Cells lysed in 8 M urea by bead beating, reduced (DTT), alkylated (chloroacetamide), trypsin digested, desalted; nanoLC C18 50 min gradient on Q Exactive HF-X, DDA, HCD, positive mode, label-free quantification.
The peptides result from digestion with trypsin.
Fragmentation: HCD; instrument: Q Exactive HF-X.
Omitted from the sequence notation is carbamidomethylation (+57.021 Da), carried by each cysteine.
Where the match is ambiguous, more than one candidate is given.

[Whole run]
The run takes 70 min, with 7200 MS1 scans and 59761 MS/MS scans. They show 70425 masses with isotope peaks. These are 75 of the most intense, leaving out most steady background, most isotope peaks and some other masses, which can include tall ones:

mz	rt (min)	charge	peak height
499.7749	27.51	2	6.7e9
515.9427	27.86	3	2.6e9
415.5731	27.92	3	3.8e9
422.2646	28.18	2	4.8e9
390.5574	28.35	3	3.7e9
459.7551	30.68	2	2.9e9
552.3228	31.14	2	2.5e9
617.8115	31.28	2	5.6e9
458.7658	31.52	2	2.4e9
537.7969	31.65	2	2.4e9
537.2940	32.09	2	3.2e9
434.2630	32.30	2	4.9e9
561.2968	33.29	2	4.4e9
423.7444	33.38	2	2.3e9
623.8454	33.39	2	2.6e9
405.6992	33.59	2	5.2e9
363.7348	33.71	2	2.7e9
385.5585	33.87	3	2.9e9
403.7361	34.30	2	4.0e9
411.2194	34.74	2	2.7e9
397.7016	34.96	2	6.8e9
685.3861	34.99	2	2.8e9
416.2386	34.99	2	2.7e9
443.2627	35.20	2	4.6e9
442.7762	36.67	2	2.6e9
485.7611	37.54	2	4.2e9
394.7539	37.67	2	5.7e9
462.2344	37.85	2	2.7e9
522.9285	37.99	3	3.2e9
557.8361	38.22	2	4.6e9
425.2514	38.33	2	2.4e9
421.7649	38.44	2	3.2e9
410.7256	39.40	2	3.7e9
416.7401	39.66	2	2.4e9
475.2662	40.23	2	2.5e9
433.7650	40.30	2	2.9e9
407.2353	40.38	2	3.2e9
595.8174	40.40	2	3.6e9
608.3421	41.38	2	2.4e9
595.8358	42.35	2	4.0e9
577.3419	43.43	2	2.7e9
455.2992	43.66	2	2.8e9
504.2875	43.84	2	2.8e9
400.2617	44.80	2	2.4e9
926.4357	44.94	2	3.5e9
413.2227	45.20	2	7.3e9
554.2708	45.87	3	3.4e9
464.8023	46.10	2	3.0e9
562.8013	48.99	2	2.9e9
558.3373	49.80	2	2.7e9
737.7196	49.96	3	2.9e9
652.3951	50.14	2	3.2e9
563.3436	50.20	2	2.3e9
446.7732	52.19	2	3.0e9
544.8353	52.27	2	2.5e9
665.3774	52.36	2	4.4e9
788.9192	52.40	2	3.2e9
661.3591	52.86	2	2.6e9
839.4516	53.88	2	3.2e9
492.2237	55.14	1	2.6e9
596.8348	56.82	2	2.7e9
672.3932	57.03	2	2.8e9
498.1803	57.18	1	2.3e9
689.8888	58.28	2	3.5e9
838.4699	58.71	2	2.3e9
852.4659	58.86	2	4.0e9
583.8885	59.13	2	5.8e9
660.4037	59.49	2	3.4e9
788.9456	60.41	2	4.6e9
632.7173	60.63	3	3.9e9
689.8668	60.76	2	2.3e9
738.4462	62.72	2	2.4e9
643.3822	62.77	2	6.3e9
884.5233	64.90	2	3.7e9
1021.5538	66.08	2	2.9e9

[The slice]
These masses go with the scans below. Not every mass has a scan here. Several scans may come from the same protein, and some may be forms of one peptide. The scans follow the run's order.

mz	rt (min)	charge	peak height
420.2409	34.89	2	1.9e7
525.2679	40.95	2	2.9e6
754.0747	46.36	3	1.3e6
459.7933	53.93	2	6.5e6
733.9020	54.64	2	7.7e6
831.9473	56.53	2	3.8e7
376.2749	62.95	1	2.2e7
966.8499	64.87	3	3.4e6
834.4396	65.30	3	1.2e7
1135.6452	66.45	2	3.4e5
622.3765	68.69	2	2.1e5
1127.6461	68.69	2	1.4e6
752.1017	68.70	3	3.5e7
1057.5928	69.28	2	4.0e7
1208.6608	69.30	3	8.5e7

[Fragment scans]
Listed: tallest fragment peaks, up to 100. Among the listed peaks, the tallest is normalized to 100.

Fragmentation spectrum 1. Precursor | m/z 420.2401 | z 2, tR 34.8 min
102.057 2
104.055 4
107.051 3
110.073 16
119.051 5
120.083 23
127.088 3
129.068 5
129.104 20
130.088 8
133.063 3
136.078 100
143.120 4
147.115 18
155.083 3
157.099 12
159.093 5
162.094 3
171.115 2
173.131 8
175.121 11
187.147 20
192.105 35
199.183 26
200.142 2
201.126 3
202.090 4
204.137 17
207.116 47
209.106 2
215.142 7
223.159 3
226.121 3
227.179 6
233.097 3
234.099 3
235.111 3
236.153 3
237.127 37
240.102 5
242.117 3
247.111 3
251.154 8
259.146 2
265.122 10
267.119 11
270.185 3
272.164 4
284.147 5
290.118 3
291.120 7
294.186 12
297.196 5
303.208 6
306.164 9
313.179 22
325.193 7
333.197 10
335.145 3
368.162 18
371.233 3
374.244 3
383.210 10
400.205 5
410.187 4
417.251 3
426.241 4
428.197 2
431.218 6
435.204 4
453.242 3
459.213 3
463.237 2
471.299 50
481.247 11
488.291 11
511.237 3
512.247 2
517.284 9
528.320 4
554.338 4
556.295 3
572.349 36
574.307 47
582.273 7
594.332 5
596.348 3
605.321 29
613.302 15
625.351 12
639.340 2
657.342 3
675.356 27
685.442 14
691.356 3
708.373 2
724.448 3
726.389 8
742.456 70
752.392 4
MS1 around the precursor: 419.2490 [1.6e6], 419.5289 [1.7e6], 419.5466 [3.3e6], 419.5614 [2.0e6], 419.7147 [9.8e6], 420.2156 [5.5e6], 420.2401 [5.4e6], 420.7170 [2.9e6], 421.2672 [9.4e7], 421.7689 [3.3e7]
Interpretation: ILTEHLN (confidence 0.80)
Fragment assignments: y1 133.063, y3 383.210, y5 613.302, y6 726.389, b2 227.179, b5 594.332, y6-H2O 708.373, a2 199.183, immonium E 102.057, immonium H 110.073

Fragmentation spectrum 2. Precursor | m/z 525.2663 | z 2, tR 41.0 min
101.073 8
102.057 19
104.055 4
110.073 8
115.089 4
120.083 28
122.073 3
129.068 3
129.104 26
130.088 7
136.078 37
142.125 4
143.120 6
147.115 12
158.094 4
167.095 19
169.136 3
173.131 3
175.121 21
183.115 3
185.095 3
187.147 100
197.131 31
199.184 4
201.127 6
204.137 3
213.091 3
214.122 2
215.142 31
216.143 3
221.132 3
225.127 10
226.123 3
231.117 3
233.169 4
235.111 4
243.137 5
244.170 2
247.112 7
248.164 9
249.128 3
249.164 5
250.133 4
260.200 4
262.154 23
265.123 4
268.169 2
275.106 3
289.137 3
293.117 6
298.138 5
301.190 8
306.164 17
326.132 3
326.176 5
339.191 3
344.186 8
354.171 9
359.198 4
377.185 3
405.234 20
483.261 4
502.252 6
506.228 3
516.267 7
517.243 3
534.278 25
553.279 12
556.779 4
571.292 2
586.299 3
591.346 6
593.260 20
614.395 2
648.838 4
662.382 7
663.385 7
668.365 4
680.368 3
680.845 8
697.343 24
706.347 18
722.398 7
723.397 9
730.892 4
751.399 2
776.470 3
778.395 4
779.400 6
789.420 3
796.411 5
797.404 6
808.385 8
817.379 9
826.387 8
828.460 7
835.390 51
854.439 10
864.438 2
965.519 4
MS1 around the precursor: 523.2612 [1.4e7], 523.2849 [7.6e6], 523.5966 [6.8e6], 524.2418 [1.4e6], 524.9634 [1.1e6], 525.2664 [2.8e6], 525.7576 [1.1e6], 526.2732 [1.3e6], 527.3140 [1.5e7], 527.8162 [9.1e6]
Interpretation: TIEISEDSR (confidence 0.99)
Fragment assignments: y1 175.121, y2 262.154, y3 377.185, y4 506.228, y5 593.260, y6 706.347, y7 835.390, b2 215.142, b3 344.186, y1-NH3 158.094, y7-H2O 817.379, b2-H2O 197.131, b3-H2O 326.176, a2 187.147, immonium E 102.057

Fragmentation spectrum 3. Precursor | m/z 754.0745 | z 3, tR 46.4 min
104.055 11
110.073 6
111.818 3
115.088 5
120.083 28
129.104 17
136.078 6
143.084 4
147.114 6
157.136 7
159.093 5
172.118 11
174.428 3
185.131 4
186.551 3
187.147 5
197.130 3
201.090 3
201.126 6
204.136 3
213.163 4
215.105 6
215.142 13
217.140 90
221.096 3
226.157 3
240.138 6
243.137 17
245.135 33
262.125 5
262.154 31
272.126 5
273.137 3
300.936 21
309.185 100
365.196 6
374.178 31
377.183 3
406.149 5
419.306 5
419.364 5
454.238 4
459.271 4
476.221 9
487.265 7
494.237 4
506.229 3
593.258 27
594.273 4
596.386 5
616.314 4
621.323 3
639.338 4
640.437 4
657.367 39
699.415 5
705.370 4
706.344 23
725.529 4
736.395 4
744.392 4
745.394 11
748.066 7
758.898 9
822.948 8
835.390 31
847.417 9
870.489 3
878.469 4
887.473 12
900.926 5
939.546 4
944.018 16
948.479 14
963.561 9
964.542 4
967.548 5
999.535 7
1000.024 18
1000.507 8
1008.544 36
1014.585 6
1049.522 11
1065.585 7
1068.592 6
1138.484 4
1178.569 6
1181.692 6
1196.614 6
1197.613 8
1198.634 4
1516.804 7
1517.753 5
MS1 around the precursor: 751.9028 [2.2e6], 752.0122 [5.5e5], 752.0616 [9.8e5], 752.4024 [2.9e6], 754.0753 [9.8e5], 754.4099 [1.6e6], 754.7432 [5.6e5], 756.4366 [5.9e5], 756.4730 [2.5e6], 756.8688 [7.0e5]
Against scan 2, the neutral mass is about 1210.68 Da heavier. Recurring here: that scan's y2, y3, y4, y5, y6 and y7.
Interpretation: MIEIEKPKIETIEISEDSR (confidence 0.99)
Fragment assignments: y2 262.154, y3 377.183, y4 506.229, y5 593.258, y6 706.344, y7 835.390, y8 948.479, y9 1049.522, y10 1178.569, y13 1516.804, y13(2+) 758.898, y14(2+) 822.948, y15(2+) 887.473, y16(2+) 944.018, y17(2+) 1008.544, b2 245.135, b3 374.178, b4 487.265, b5 616.314, b17(2+) 1000.024, y15-H2O(2+) 878.469, y17-H2O(2+) 999.535, a2 217.140, a4 459.271, parent-H2O(3+) 748.066, int(TI-CO) 187.147, int(TI-H2O) 197.130, int(IS) 201.126, int(TI) 215.142, int(KP) 226.157, int(IE) 243.137, immonium M 104.055

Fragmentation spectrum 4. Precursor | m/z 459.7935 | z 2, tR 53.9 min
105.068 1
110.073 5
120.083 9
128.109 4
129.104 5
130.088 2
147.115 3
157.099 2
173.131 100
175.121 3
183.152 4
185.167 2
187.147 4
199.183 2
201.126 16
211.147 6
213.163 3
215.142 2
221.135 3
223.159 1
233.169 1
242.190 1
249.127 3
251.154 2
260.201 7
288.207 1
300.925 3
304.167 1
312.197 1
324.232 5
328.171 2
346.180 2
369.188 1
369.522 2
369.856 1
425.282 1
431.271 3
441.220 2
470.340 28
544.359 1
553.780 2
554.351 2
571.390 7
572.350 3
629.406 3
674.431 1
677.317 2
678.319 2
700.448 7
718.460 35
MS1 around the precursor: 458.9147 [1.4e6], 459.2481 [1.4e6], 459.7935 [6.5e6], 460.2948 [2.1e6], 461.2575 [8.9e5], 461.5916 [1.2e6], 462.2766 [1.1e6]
Interpretation: SIFTPILK (confidence 0.99)
Fragment assignments: y1 147.115, y2 260.201, y4 470.340, y5 571.390, y6 718.460, b2 201.126, y1-H2O 129.104, y1-NH3 130.088, y2-H2O 242.190, y6-H2O 700.448, a2 173.131, int(PI-CO) 183.152, int(PI) 211.147, int(FT) 249.127, int(TPI) 312.197, int(PIL) 324.232, int(FTP-H2O) 328.171, int(FTP) 346.180, int(TPIL) 425.282, immonium F 120.083

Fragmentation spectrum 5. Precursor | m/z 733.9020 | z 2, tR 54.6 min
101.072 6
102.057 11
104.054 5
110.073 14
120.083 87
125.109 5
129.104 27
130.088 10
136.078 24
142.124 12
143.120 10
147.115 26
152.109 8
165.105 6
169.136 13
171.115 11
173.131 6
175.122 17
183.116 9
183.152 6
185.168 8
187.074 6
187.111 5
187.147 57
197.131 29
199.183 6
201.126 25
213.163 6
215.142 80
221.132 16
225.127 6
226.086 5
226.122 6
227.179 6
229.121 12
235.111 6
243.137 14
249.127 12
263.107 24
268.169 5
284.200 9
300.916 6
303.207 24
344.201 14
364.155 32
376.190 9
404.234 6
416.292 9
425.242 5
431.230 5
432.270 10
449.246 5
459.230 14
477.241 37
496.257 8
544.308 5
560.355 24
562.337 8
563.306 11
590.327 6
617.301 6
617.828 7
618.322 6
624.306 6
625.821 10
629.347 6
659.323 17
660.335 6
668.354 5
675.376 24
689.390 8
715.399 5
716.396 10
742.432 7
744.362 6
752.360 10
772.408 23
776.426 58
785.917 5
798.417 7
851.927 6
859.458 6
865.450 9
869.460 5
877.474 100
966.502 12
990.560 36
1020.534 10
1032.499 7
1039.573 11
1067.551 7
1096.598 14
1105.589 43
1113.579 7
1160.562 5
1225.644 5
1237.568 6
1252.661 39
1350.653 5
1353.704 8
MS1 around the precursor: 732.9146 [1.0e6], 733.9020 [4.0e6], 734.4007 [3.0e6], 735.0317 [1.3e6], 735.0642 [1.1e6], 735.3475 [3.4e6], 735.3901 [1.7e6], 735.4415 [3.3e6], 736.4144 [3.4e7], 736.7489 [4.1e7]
Interpretation: LTFDLTTDGSIGVK (confidence 0.99)
Fragment assignments: y1 147.115, y3 303.207, y4 416.292, y7 675.376, y8 776.426, y9 877.474, y10 990.560, y11 1105.589, y12 1252.661, y13 1353.704, b2 215.142, b4 477.241, b5 590.327, y1-H2O 129.104, y1-NH3 130.088, y9-H2O 859.458, y12-H2O(2+) 617.828, y12-NH3(2+) 618.322, y13-H2O(2+) 668.354, b2-H2O 197.131, b3-H2O 344.201, b4-H2O 459.230, a2 187.147, a4 449.246, int(IG-CO) 143.120, int(IG) 171.115, int(SI-CO) 173.131, int(SI-H2O) 183.116, int(SI) 201.126, int(TF-CO) 221.132, int(DL) 229.121, int(FD-CO) 235.111, int(TF) 249.127, int(FD) 263.107, int(TFD) 364.155, int(FDL) 376.190, immonium F 120.083

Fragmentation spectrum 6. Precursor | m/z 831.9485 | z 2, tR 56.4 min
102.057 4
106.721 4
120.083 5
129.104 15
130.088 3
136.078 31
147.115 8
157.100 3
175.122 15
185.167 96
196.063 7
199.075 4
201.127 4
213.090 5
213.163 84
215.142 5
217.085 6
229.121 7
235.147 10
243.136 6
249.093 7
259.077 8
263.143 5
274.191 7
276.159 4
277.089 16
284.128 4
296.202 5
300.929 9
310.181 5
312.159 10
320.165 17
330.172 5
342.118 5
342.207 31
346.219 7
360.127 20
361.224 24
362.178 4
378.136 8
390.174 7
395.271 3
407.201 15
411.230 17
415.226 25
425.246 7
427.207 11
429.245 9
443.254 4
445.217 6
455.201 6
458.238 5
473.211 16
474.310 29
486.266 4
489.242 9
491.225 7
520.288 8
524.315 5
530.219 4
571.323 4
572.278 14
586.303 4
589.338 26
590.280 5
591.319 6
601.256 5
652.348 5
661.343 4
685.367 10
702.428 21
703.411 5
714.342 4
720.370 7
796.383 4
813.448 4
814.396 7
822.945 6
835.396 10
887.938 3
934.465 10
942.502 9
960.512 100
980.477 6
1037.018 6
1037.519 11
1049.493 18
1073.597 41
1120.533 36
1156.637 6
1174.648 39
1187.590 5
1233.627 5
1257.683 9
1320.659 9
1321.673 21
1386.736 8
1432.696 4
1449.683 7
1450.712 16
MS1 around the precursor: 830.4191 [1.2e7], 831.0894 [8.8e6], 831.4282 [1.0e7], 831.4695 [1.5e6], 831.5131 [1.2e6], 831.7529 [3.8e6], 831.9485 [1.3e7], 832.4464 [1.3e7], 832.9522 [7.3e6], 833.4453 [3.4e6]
Interpretation: VLEM(+15.99)TIEELDLSVR (confidence 0.99)
Fragment assignments: y1 175.122, y2 274.191, y3 361.224, y4 474.310, y5 589.338, y6 702.428, y8 960.512, y9 1073.597, y10 1174.648, y11 1321.673, y11(2+) 661.343, b2 213.163, b3 342.207, b4 489.242, y5-H2O 571.323, y8-H2O 942.502, y10-H2O 1156.637, y11-CH4SO 1257.683, y12-CH4SO 1386.736, b4-CH4SO 425.246, b5-H2O 572.278, b6-H2O 685.367, a2 185.167, parent-H2O(2+) 822.945, int(LS) 201.127, int(TI) 215.142, int(LD) 229.121, int(LE) 243.136, int(M(+15.99)T) 249.093, int(EM(+15.99)-H2O) 259.077, int(EM(+15.99)) 277.089, int(EM(+15.99)T-H2O) 360.127, int(M(+15.99)TI) 362.178, int(EM(+15.99)T) 378.136, int(LEM(+15.99)) 390.174, int(DLSV) 415.226, int(LEM(+15.99)T) 491.225, immonium E 102.057
Likely also present: LVESIADVDEAIMEK (2+, m/z 831.43): y1 147.115, y2 276.159, y3 407.201, y4 520.288, y6 720.370, y7 835.396, y8 934.465, y9 1049.493, y10 1120.533, y12 1320.659

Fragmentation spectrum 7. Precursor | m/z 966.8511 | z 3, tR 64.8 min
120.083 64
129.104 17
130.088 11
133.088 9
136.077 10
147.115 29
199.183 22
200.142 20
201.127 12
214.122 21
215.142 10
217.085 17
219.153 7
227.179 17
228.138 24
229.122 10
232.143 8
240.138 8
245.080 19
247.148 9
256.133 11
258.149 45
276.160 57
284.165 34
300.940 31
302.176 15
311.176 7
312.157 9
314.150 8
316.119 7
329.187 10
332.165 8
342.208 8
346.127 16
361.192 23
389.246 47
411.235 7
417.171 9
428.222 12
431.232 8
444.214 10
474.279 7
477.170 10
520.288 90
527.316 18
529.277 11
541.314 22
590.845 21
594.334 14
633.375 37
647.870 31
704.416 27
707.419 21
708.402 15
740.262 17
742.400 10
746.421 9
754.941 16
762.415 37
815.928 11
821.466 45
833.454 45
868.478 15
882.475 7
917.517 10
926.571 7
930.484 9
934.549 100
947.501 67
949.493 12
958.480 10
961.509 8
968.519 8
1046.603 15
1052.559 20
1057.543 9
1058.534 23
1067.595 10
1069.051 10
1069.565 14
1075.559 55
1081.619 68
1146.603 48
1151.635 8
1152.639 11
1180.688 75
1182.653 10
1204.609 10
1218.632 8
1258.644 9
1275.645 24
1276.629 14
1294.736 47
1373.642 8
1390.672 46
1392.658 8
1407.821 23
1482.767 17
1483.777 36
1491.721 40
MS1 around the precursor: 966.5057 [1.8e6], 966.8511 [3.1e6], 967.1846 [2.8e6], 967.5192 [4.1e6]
Interpretation: ILTEHLNIFVNLTDEAQNAEIMIEK (confidence 0.99)
Fragment assignments: y1 147.115, y2 276.160, y3 389.246, y4 520.288, y5 633.375, y6 762.415, y7 833.454, y8 947.501, y9 1075.559, y10 1146.603, y11 1275.645, y12 1390.672, y13 1491.721, b2 227.179, b5 594.334, b6 707.419, b7 821.466, b7(2+) 411.235, b8 934.549, b9 1081.619, b9(2+) 541.314, b10 1180.688, b10(2+) 590.845, b11 1294.736, b11(2+) 647.870, b12 1407.821, b12(2+) 704.416, b13(2+) 754.941, y1-H2O 129.104, y1-NH3 130.088, y2-H2O 258.149, y9-H2O 1057.543, y9-NH3 1058.534, y9-H2O(2+) 529.277, y12-NH3 1373.642, b8-NH3 917.517, b13-NH3(2+) 746.421, a2 199.183, int(LN-CO) 200.142, int(VN) 214.122, int(LT) 215.142, int(TD) 217.085, int(FV-CO) 219.153, int(LN) 228.138, int(DE) 245.080, int(FV) 247.148, int(NLT-H2O) 311.176, int(AQN) 314.150, int(DEA) 316.119, int(NLT) 329.187, int(TDE) 346.127, int(FVN) 361.192, int(TDEA) 417.171, int(NAEI) 428.222, int(NLTD) 444.214, int(NIFV) 474.279, immonium F 120.083

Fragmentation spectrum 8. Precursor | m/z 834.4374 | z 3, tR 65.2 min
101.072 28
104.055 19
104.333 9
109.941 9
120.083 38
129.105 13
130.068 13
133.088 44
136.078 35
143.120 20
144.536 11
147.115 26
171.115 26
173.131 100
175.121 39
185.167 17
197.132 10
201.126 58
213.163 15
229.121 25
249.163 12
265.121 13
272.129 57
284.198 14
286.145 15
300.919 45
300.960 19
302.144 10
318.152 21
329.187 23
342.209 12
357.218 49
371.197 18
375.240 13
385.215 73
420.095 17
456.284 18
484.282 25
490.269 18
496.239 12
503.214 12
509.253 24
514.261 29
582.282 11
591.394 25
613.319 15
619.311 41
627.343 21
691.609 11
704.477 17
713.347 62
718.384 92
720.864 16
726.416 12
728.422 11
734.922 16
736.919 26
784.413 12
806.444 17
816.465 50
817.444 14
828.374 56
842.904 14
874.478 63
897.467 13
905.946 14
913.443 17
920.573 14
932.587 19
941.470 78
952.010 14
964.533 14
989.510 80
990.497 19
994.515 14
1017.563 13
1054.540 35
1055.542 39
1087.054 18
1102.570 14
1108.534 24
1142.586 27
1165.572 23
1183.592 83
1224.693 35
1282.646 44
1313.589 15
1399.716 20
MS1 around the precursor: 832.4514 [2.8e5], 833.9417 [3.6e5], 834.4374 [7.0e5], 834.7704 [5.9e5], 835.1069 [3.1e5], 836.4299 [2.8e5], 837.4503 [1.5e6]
Interpretation: SIQADTVLHEFSAIDGVVEDVTR (confidence 0.99)
Fragment assignments: y1 175.121, y3 375.240, y4 490.269, y5 619.311, y6 718.384, y7 817.444, y8 874.478, y9 989.510, y20(2+) 1087.054, b2 201.126, b3 329.187, b13 1399.716, y21-NH3(2+) 1142.586, a2 173.131, int(DGV) 272.129, int(IDG) 286.145, int(DGVV) 371.197, int(IDGV) 385.215, immonium Q 101.072, immonium F 120.083

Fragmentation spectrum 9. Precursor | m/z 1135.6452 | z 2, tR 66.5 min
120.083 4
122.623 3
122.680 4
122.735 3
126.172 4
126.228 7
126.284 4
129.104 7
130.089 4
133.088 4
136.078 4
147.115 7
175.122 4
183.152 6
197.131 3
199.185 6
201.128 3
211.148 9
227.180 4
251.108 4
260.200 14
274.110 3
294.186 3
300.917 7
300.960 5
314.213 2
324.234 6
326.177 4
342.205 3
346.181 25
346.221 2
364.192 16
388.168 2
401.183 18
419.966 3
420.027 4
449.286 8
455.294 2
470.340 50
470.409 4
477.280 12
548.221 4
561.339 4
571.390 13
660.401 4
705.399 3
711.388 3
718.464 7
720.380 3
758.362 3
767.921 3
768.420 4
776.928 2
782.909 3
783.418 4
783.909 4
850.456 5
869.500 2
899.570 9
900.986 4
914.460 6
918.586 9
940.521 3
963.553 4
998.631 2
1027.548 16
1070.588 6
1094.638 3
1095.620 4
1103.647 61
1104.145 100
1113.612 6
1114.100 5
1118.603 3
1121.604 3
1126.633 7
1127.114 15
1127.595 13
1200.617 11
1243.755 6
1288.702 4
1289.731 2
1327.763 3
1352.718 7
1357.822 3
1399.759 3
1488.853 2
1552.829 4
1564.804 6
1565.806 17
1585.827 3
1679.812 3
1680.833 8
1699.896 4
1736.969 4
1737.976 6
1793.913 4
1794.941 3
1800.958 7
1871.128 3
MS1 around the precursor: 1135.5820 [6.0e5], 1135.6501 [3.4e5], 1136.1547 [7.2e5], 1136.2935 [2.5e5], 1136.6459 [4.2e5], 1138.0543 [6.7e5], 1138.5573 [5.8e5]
Against scan 4, the neutral mass is about 1351.70 Da heavier. Shared peaks include that scan's y1, y2, y4, y5 and y6. Moved by the same mass: that scan's b2 to 1552.829 (b14 here).
Interpretation: REDM(+15.99)PIGVLPIDSIFTPILK (confidence 0.90)
Fragment assignments: y1 147.115, y2 260.200, y4 470.340, y5 571.390, y6 718.464, y8 918.586, y11 1243.755, b3 401.183, b4 548.221, b6 758.362, b8 914.460, b9 1027.548, b12 1352.718, b13(2+) 720.380, b14 1552.829, b15 1699.896, b15(2+) 850.456, b16 1800.958, b16(2+) 900.986, y1-H2O 129.104, y1-NH3 130.089, b12-CH4SO 1288.702, parent-CH4SO(2+) 1103.647, parent-H2O(2+) 1126.633, int(LPI) 324.234, int(PID) 326.177, int(FTP) 346.181, immonium F 120.083, parent-CH4SO(2+) 13C 1104.145
Likely also present: YSLIIDPGEDYETIVATIEK (2+, m/z 1135.09): b2 251.108, b3 364.192, b4 477.280, y6 660.401, y14 1564.804

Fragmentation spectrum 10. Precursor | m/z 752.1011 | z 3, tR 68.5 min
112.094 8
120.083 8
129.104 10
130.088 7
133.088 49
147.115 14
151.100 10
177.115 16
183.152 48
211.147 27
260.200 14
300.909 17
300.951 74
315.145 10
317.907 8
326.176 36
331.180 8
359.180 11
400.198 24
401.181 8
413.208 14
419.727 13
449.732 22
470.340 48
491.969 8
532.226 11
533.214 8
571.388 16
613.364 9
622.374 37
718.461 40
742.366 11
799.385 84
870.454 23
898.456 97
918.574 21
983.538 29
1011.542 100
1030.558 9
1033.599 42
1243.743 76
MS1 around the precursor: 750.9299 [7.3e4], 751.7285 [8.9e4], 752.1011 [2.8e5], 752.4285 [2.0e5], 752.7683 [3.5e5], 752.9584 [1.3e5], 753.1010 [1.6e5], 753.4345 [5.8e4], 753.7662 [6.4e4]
Against scan 9, the neutral mass is about 15.99 Da lighter. Shared peaks include scan 9's b3, y1, y2, y4, y5, y6, y8 and y11. Moved by the same mass: scan 9's b4 to 532.226, b6 to 742.366, b8 to 898.456, b9 to 1011.542.
Interpretation: REDMPIGVLPIDSIFTPILK (confidence 0.99)
Fragment assignments: y1 147.115, y2 260.200, y4 470.340, y5 571.388, y6 718.461, y8 918.574, y9 1033.599, y11 1243.743, y11(2+) 622.374, b3 401.181, b4 532.226, b5(2+) 315.145, b6 742.366, b7 799.385, b7(2+) 400.198, b8 898.456, b8(2+) 449.732, b9 1011.542, y1-H2O 129.104, y1-NH3 130.088, y11-H2O(2+) 613.364, int(PI-CO) 183.152, int(PI) 211.147, int(PID) 326.176, int(PIDS) 413.208, immonium F 120.083

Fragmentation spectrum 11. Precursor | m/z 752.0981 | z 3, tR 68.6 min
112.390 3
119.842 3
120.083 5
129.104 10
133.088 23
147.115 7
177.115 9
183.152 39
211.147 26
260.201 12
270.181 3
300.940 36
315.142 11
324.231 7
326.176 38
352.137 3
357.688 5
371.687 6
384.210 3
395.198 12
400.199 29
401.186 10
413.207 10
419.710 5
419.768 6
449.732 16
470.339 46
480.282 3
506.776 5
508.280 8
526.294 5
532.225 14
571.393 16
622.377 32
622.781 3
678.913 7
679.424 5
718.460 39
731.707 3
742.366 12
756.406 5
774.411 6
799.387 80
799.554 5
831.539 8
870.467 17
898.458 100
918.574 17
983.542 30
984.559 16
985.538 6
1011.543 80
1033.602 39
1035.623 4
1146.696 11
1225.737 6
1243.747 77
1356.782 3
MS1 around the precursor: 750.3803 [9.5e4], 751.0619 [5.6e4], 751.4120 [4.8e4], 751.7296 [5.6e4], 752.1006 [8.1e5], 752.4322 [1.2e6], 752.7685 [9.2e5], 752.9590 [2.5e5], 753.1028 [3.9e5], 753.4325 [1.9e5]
Same precursor as scan 10 and at about the same time. Recurring here: that scan's y2, y4, y5, y6, y8, y9, y11 and y11(2+).
Interpretation: REDMPIGVLPIDSIFTPILK (confidence 0.99)
Fragment assignments: y1 147.115, y2 260.201, y4 470.339, y5 571.393, y6 718.460, y7 831.539, y8 918.574, y9 1033.602, y10 1146.696, y11 1243.747, y11(2+) 622.377, y12(2+) 678.913, b3 401.186, b4 532.225, b5(2+) 315.142, b6 742.366, b6(2+) 371.687, b7 799.387, b7(2+) 400.199, b8 898.458, b8(2+) 449.732, b9 1011.543, y1-H2O 129.104, y11-H2O 1225.737, a8 870.467, a9 983.542, int(PI-CO) 183.152, int(PI) 211.147, int(LPI) 324.231, int(PID) 326.176, int(PIDS) 413.207, int(PIDSI) 526.294, immonium F 120.083

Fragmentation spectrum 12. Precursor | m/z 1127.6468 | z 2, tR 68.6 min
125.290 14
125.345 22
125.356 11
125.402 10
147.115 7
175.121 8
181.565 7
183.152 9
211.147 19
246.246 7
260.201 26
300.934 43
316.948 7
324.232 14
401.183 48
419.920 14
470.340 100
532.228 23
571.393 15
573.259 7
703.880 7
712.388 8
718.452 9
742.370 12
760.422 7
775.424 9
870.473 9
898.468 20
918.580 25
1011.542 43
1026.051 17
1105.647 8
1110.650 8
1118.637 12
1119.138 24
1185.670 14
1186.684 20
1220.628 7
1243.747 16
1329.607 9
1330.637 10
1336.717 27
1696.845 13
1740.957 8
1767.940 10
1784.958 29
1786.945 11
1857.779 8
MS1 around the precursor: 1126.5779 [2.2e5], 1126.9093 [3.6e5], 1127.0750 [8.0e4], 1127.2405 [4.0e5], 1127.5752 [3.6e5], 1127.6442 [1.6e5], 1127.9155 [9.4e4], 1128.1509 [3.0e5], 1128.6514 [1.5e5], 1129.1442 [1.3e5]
Same neutral mass as scan 10, in a different charge state and at about the same time. Shared peaks include that scan's b9, y1, y2, y4, y5, y6, y8 and y11.
Interpretation: REDMPIGVLPIDSIFTPILK (confidence 0.90)
Fragment assignments: y1 147.115, y2 260.201, y4 470.340, y5 571.393, y6 718.452, y8 918.580, y11 1243.747, b3 401.183, b4 532.228, b6 742.370, b8 898.468, b9 1011.542, b12 1336.717, b16 1784.958, b16-NH3 1767.940, parent-H2O(2+) 1118.637, parent-NH3(2+) 1119.138, int(PI-CO) 183.152, int(PI) 211.147, int(LPI) 324.232

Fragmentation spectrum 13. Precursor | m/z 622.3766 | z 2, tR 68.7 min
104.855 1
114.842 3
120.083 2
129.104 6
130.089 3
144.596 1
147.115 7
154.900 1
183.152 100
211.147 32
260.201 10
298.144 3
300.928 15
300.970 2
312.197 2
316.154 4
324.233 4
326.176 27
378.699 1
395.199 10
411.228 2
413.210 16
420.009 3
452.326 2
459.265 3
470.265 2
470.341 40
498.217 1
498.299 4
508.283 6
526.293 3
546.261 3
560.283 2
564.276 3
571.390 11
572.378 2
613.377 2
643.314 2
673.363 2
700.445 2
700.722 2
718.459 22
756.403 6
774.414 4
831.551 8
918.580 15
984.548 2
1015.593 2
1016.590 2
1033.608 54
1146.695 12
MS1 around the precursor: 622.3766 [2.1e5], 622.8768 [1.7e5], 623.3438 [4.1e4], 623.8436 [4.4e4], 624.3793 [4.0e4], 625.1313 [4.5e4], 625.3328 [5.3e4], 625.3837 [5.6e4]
Against scan 4, this peptide measures about 325.17 Da heavier. Shared peaks include scan 4's y1, y2, y4, y5 and y6. Moved by the same mass: scan 4's b2 to 526.293 (b5 here).
Interpretation: PIDSIFTPILK (confidence 0.99)
Fragment assignments: y1 147.115, y2 260.201, y4 470.341, y5 571.390, y6 718.459, y7 831.551, y8 918.580, y9 1033.608, y10 1146.695, b2 211.147, b3 326.176, b4 413.210, b5 526.293, b6 673.363, b7 774.414, b9 984.548, y1-H2O 129.104, y1-NH3 130.089, y4-H2O 452.326, y6-H2O 700.445, y9-H2O 1015.593, y9-NH3 1016.590, b4-H2O 395.199, b5-H2O 508.283, b7-H2O 756.403, a2 183.152, a5 498.299, parent-H2O(2+) 613.377, int(IDS-H2O) 298.144, int(TPI) 312.197, int(IDS) 316.154, int(PIL) 324.233, int(IFTP) 459.265, immonium F 120.083

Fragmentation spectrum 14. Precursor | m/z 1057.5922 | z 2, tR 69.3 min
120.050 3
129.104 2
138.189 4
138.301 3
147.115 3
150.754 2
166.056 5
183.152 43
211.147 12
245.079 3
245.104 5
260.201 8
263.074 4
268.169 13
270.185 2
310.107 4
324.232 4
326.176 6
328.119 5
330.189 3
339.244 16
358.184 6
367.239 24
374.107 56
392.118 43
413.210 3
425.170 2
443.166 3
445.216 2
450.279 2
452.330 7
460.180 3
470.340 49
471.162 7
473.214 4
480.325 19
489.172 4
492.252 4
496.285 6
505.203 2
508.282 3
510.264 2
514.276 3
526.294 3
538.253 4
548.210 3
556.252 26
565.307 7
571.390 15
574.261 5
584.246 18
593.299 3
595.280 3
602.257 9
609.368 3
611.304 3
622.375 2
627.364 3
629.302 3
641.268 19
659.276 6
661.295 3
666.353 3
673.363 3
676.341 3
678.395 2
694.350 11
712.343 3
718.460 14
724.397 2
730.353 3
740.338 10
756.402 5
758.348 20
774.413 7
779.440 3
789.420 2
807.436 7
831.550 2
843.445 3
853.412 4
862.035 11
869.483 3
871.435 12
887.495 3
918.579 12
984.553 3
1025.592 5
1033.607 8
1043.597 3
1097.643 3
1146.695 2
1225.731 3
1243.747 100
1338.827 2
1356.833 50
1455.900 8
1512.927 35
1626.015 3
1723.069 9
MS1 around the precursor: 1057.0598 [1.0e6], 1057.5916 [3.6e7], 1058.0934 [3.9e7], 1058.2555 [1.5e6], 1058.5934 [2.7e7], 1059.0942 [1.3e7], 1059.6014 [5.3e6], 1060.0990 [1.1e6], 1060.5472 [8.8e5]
Against scan 9, the neutral mass is about 156.11 Da lighter. Shared peaks include scan 9's y1, y2, y4, y5, y6, y8 and y11. Shifted by that mass: that scan's b3 to 245.079 (b2 here), b4 to 392.118 (b3 here), b6 to 602.257 (b5 here), b8 to 758.348 (b7 here), b9 to 871.435 (b8 here).
Interpretation: EDM(+15.99)PIGVLPIDSIFTPILK (confidence 0.99)
Fragment assignments: y1 147.115, y2 260.201, y4 470.340, y5 571.390, y6 718.460, y7 831.550, y8 918.579, y9 1033.607, y10 1146.695, y11 1243.747, y11(2+) 622.375, y12 1356.833, y13 1455.900, y14 1512.927, y15 1626.015, y16 1723.069, y16(2+) 862.035, b2 245.079, b3 392.118, b4 489.172, b5 602.257, b6 659.276, b7 758.348, b8 871.435, y1-H2O 129.104, y4-H2O 452.330, y11-H2O 1225.731, y12-H2O 1338.827, y18-NH3(2+) 984.553, b3-CH4SO 328.119, b3-H2O 374.107, b4-CH4SO 425.170, b4-H2O 471.162, b5-H2O 584.246, b6-CH4SO 595.280, b6-H2O 641.268, b7-CH4SO 694.350, b7-H2O 740.338, b8-CH4SO 807.436, a5 574.261, a7 730.353, a8 843.445, parent-CH4SO(2+) 1025.592, int(PI-CO) 183.152, int(PI) 211.147, int(DM(+15.99)) 263.074, int(PIG) 268.169, int(IGV) 270.185, int(LPI) 324.232, int(PID) 326.176, int(M(+15.99)PI) 358.184, int(PIGV) 367.239, int(PIDS) 413.210, int(DM(+15.99)PI) 473.214, int(PIGVL) 480.325, int(PIDSI) 526.294, int(PIDSIF) 673.363

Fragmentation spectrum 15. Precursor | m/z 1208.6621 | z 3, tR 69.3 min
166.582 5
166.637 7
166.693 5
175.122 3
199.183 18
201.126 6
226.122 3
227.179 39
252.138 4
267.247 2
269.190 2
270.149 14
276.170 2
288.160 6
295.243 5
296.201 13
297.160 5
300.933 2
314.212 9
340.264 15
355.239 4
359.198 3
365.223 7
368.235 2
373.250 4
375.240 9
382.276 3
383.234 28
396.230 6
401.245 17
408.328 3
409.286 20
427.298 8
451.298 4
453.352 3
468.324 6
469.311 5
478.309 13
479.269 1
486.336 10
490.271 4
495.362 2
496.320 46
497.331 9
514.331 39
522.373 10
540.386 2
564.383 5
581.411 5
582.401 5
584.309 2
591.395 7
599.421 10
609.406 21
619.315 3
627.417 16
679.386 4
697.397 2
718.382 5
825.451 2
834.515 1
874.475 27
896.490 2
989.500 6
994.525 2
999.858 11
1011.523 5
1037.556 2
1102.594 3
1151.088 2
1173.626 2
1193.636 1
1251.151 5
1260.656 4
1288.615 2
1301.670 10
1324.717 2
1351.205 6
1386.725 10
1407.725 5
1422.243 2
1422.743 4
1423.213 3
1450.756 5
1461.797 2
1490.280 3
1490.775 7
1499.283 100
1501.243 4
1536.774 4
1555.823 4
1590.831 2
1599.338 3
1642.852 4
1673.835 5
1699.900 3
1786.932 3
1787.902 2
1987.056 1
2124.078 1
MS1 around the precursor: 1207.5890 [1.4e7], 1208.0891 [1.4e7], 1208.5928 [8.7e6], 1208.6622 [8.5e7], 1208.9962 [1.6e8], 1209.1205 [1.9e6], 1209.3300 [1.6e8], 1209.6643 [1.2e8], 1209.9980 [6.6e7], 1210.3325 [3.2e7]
Against scan 8, this peptide measures about 1122.67 Da heavier. Shared peaks include scan 8's y1, y3, y4, y5, y6, y8 and y9.
Interpretation: ILLSSLPGAAVTSIQADTVLHEFSAIDGVVEDVTR (confidence 0.99)
Fragment assignments: y1 175.122, y2 276.170, y3 375.240, y4 490.271, y5 619.315, y6 718.382, y8 874.475, y9 989.500, y10 1102.594, y11 1173.626, y12 1260.656, y13 1407.725, y14 1536.774, y15 1673.835, y16 1786.932, y18 1987.056, y21(2+) 1151.088, y23(2+) 1251.151, y24(2+) 1301.670, y25(2+) 1351.205, y26(2+) 1386.725, y27(2+) 1422.243, y28(2+) 1450.756, y29(2+) 1499.283, y30(2+) 1555.823, y31(2+) 1599.338, y32(2+) 1642.852, b2 227.179, b3 340.264, b4 427.298, b5 514.331, b6 627.417, y29-H2O(2+) 1490.280, y29-NH3(2+) 1490.775, y31-NH3(2+) 1590.831, b4-H2O 409.286, b5-H2O 496.320, b6-H2O 609.406, b9-H2O 834.515, a2 199.183, a5 486.336, a6 599.421, int(LS) 201.126, int(PGA) 226.122, int(LSS-H2O) 270.149, int(LSS) 288.160, int(LLS-H2O) 296.201, int(PGAA) 297.160, int(LLS) 314.212, int(AVTS) 359.198, int(PGAAV) 396.230, int(LLSS) 401.245, int(VLHE) 479.269, y27(2+) 13C 1422.743

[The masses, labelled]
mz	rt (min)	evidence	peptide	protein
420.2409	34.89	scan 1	ILTEHLN (uncertain)	rpoA, if the peptide is right
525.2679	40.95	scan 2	TIEISEDSR	rpoA
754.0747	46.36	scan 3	MIEIEKPKIETIEISEDSR	rpoA
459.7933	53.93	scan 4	SIFTPILK	rpoA
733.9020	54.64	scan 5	LTFDLTTDGSIGVK	rpoA
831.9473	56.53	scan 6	VLEM(+15.99)TIEELDLSVR	rpoA
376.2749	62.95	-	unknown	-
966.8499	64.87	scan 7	ILTEHLNIFVNLTDEAQNAEIMIEK	rpoA
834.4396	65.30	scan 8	SIQADTVLHEFSAIDGVVEDVTR	rpoA
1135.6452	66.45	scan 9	REDM(+15.99)PIGVLPIDSIFTPILK	rpoA
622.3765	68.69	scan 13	PIDSIFTPILK	rpoA
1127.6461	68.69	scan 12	REDMPIGVLPIDSIFTPILK	rpoA
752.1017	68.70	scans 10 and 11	REDMPIGVLPIDSIFTPILK	rpoA
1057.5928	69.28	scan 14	EDM(+15.99)PIGVLPIDSIFTPILK	rpoA
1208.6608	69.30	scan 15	ILLSSLPGAAVTSIQADTVLHEFSAIDGVVEDVTR	rpoA

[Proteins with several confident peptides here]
- Scans 2, 3, 4, 5, 6, 7, 8, 9, 10, 11, 12, 13, 14 and 15: 11 peptides of DNA-directed RNA polymerase subunit alpha (rpoA, A0A1D2KUK9). These scans cover residues 1-19, 43-77, 156-175, 194-207, 216-240 and 248-261 of its 314 residues. Scan 1 may belong here too.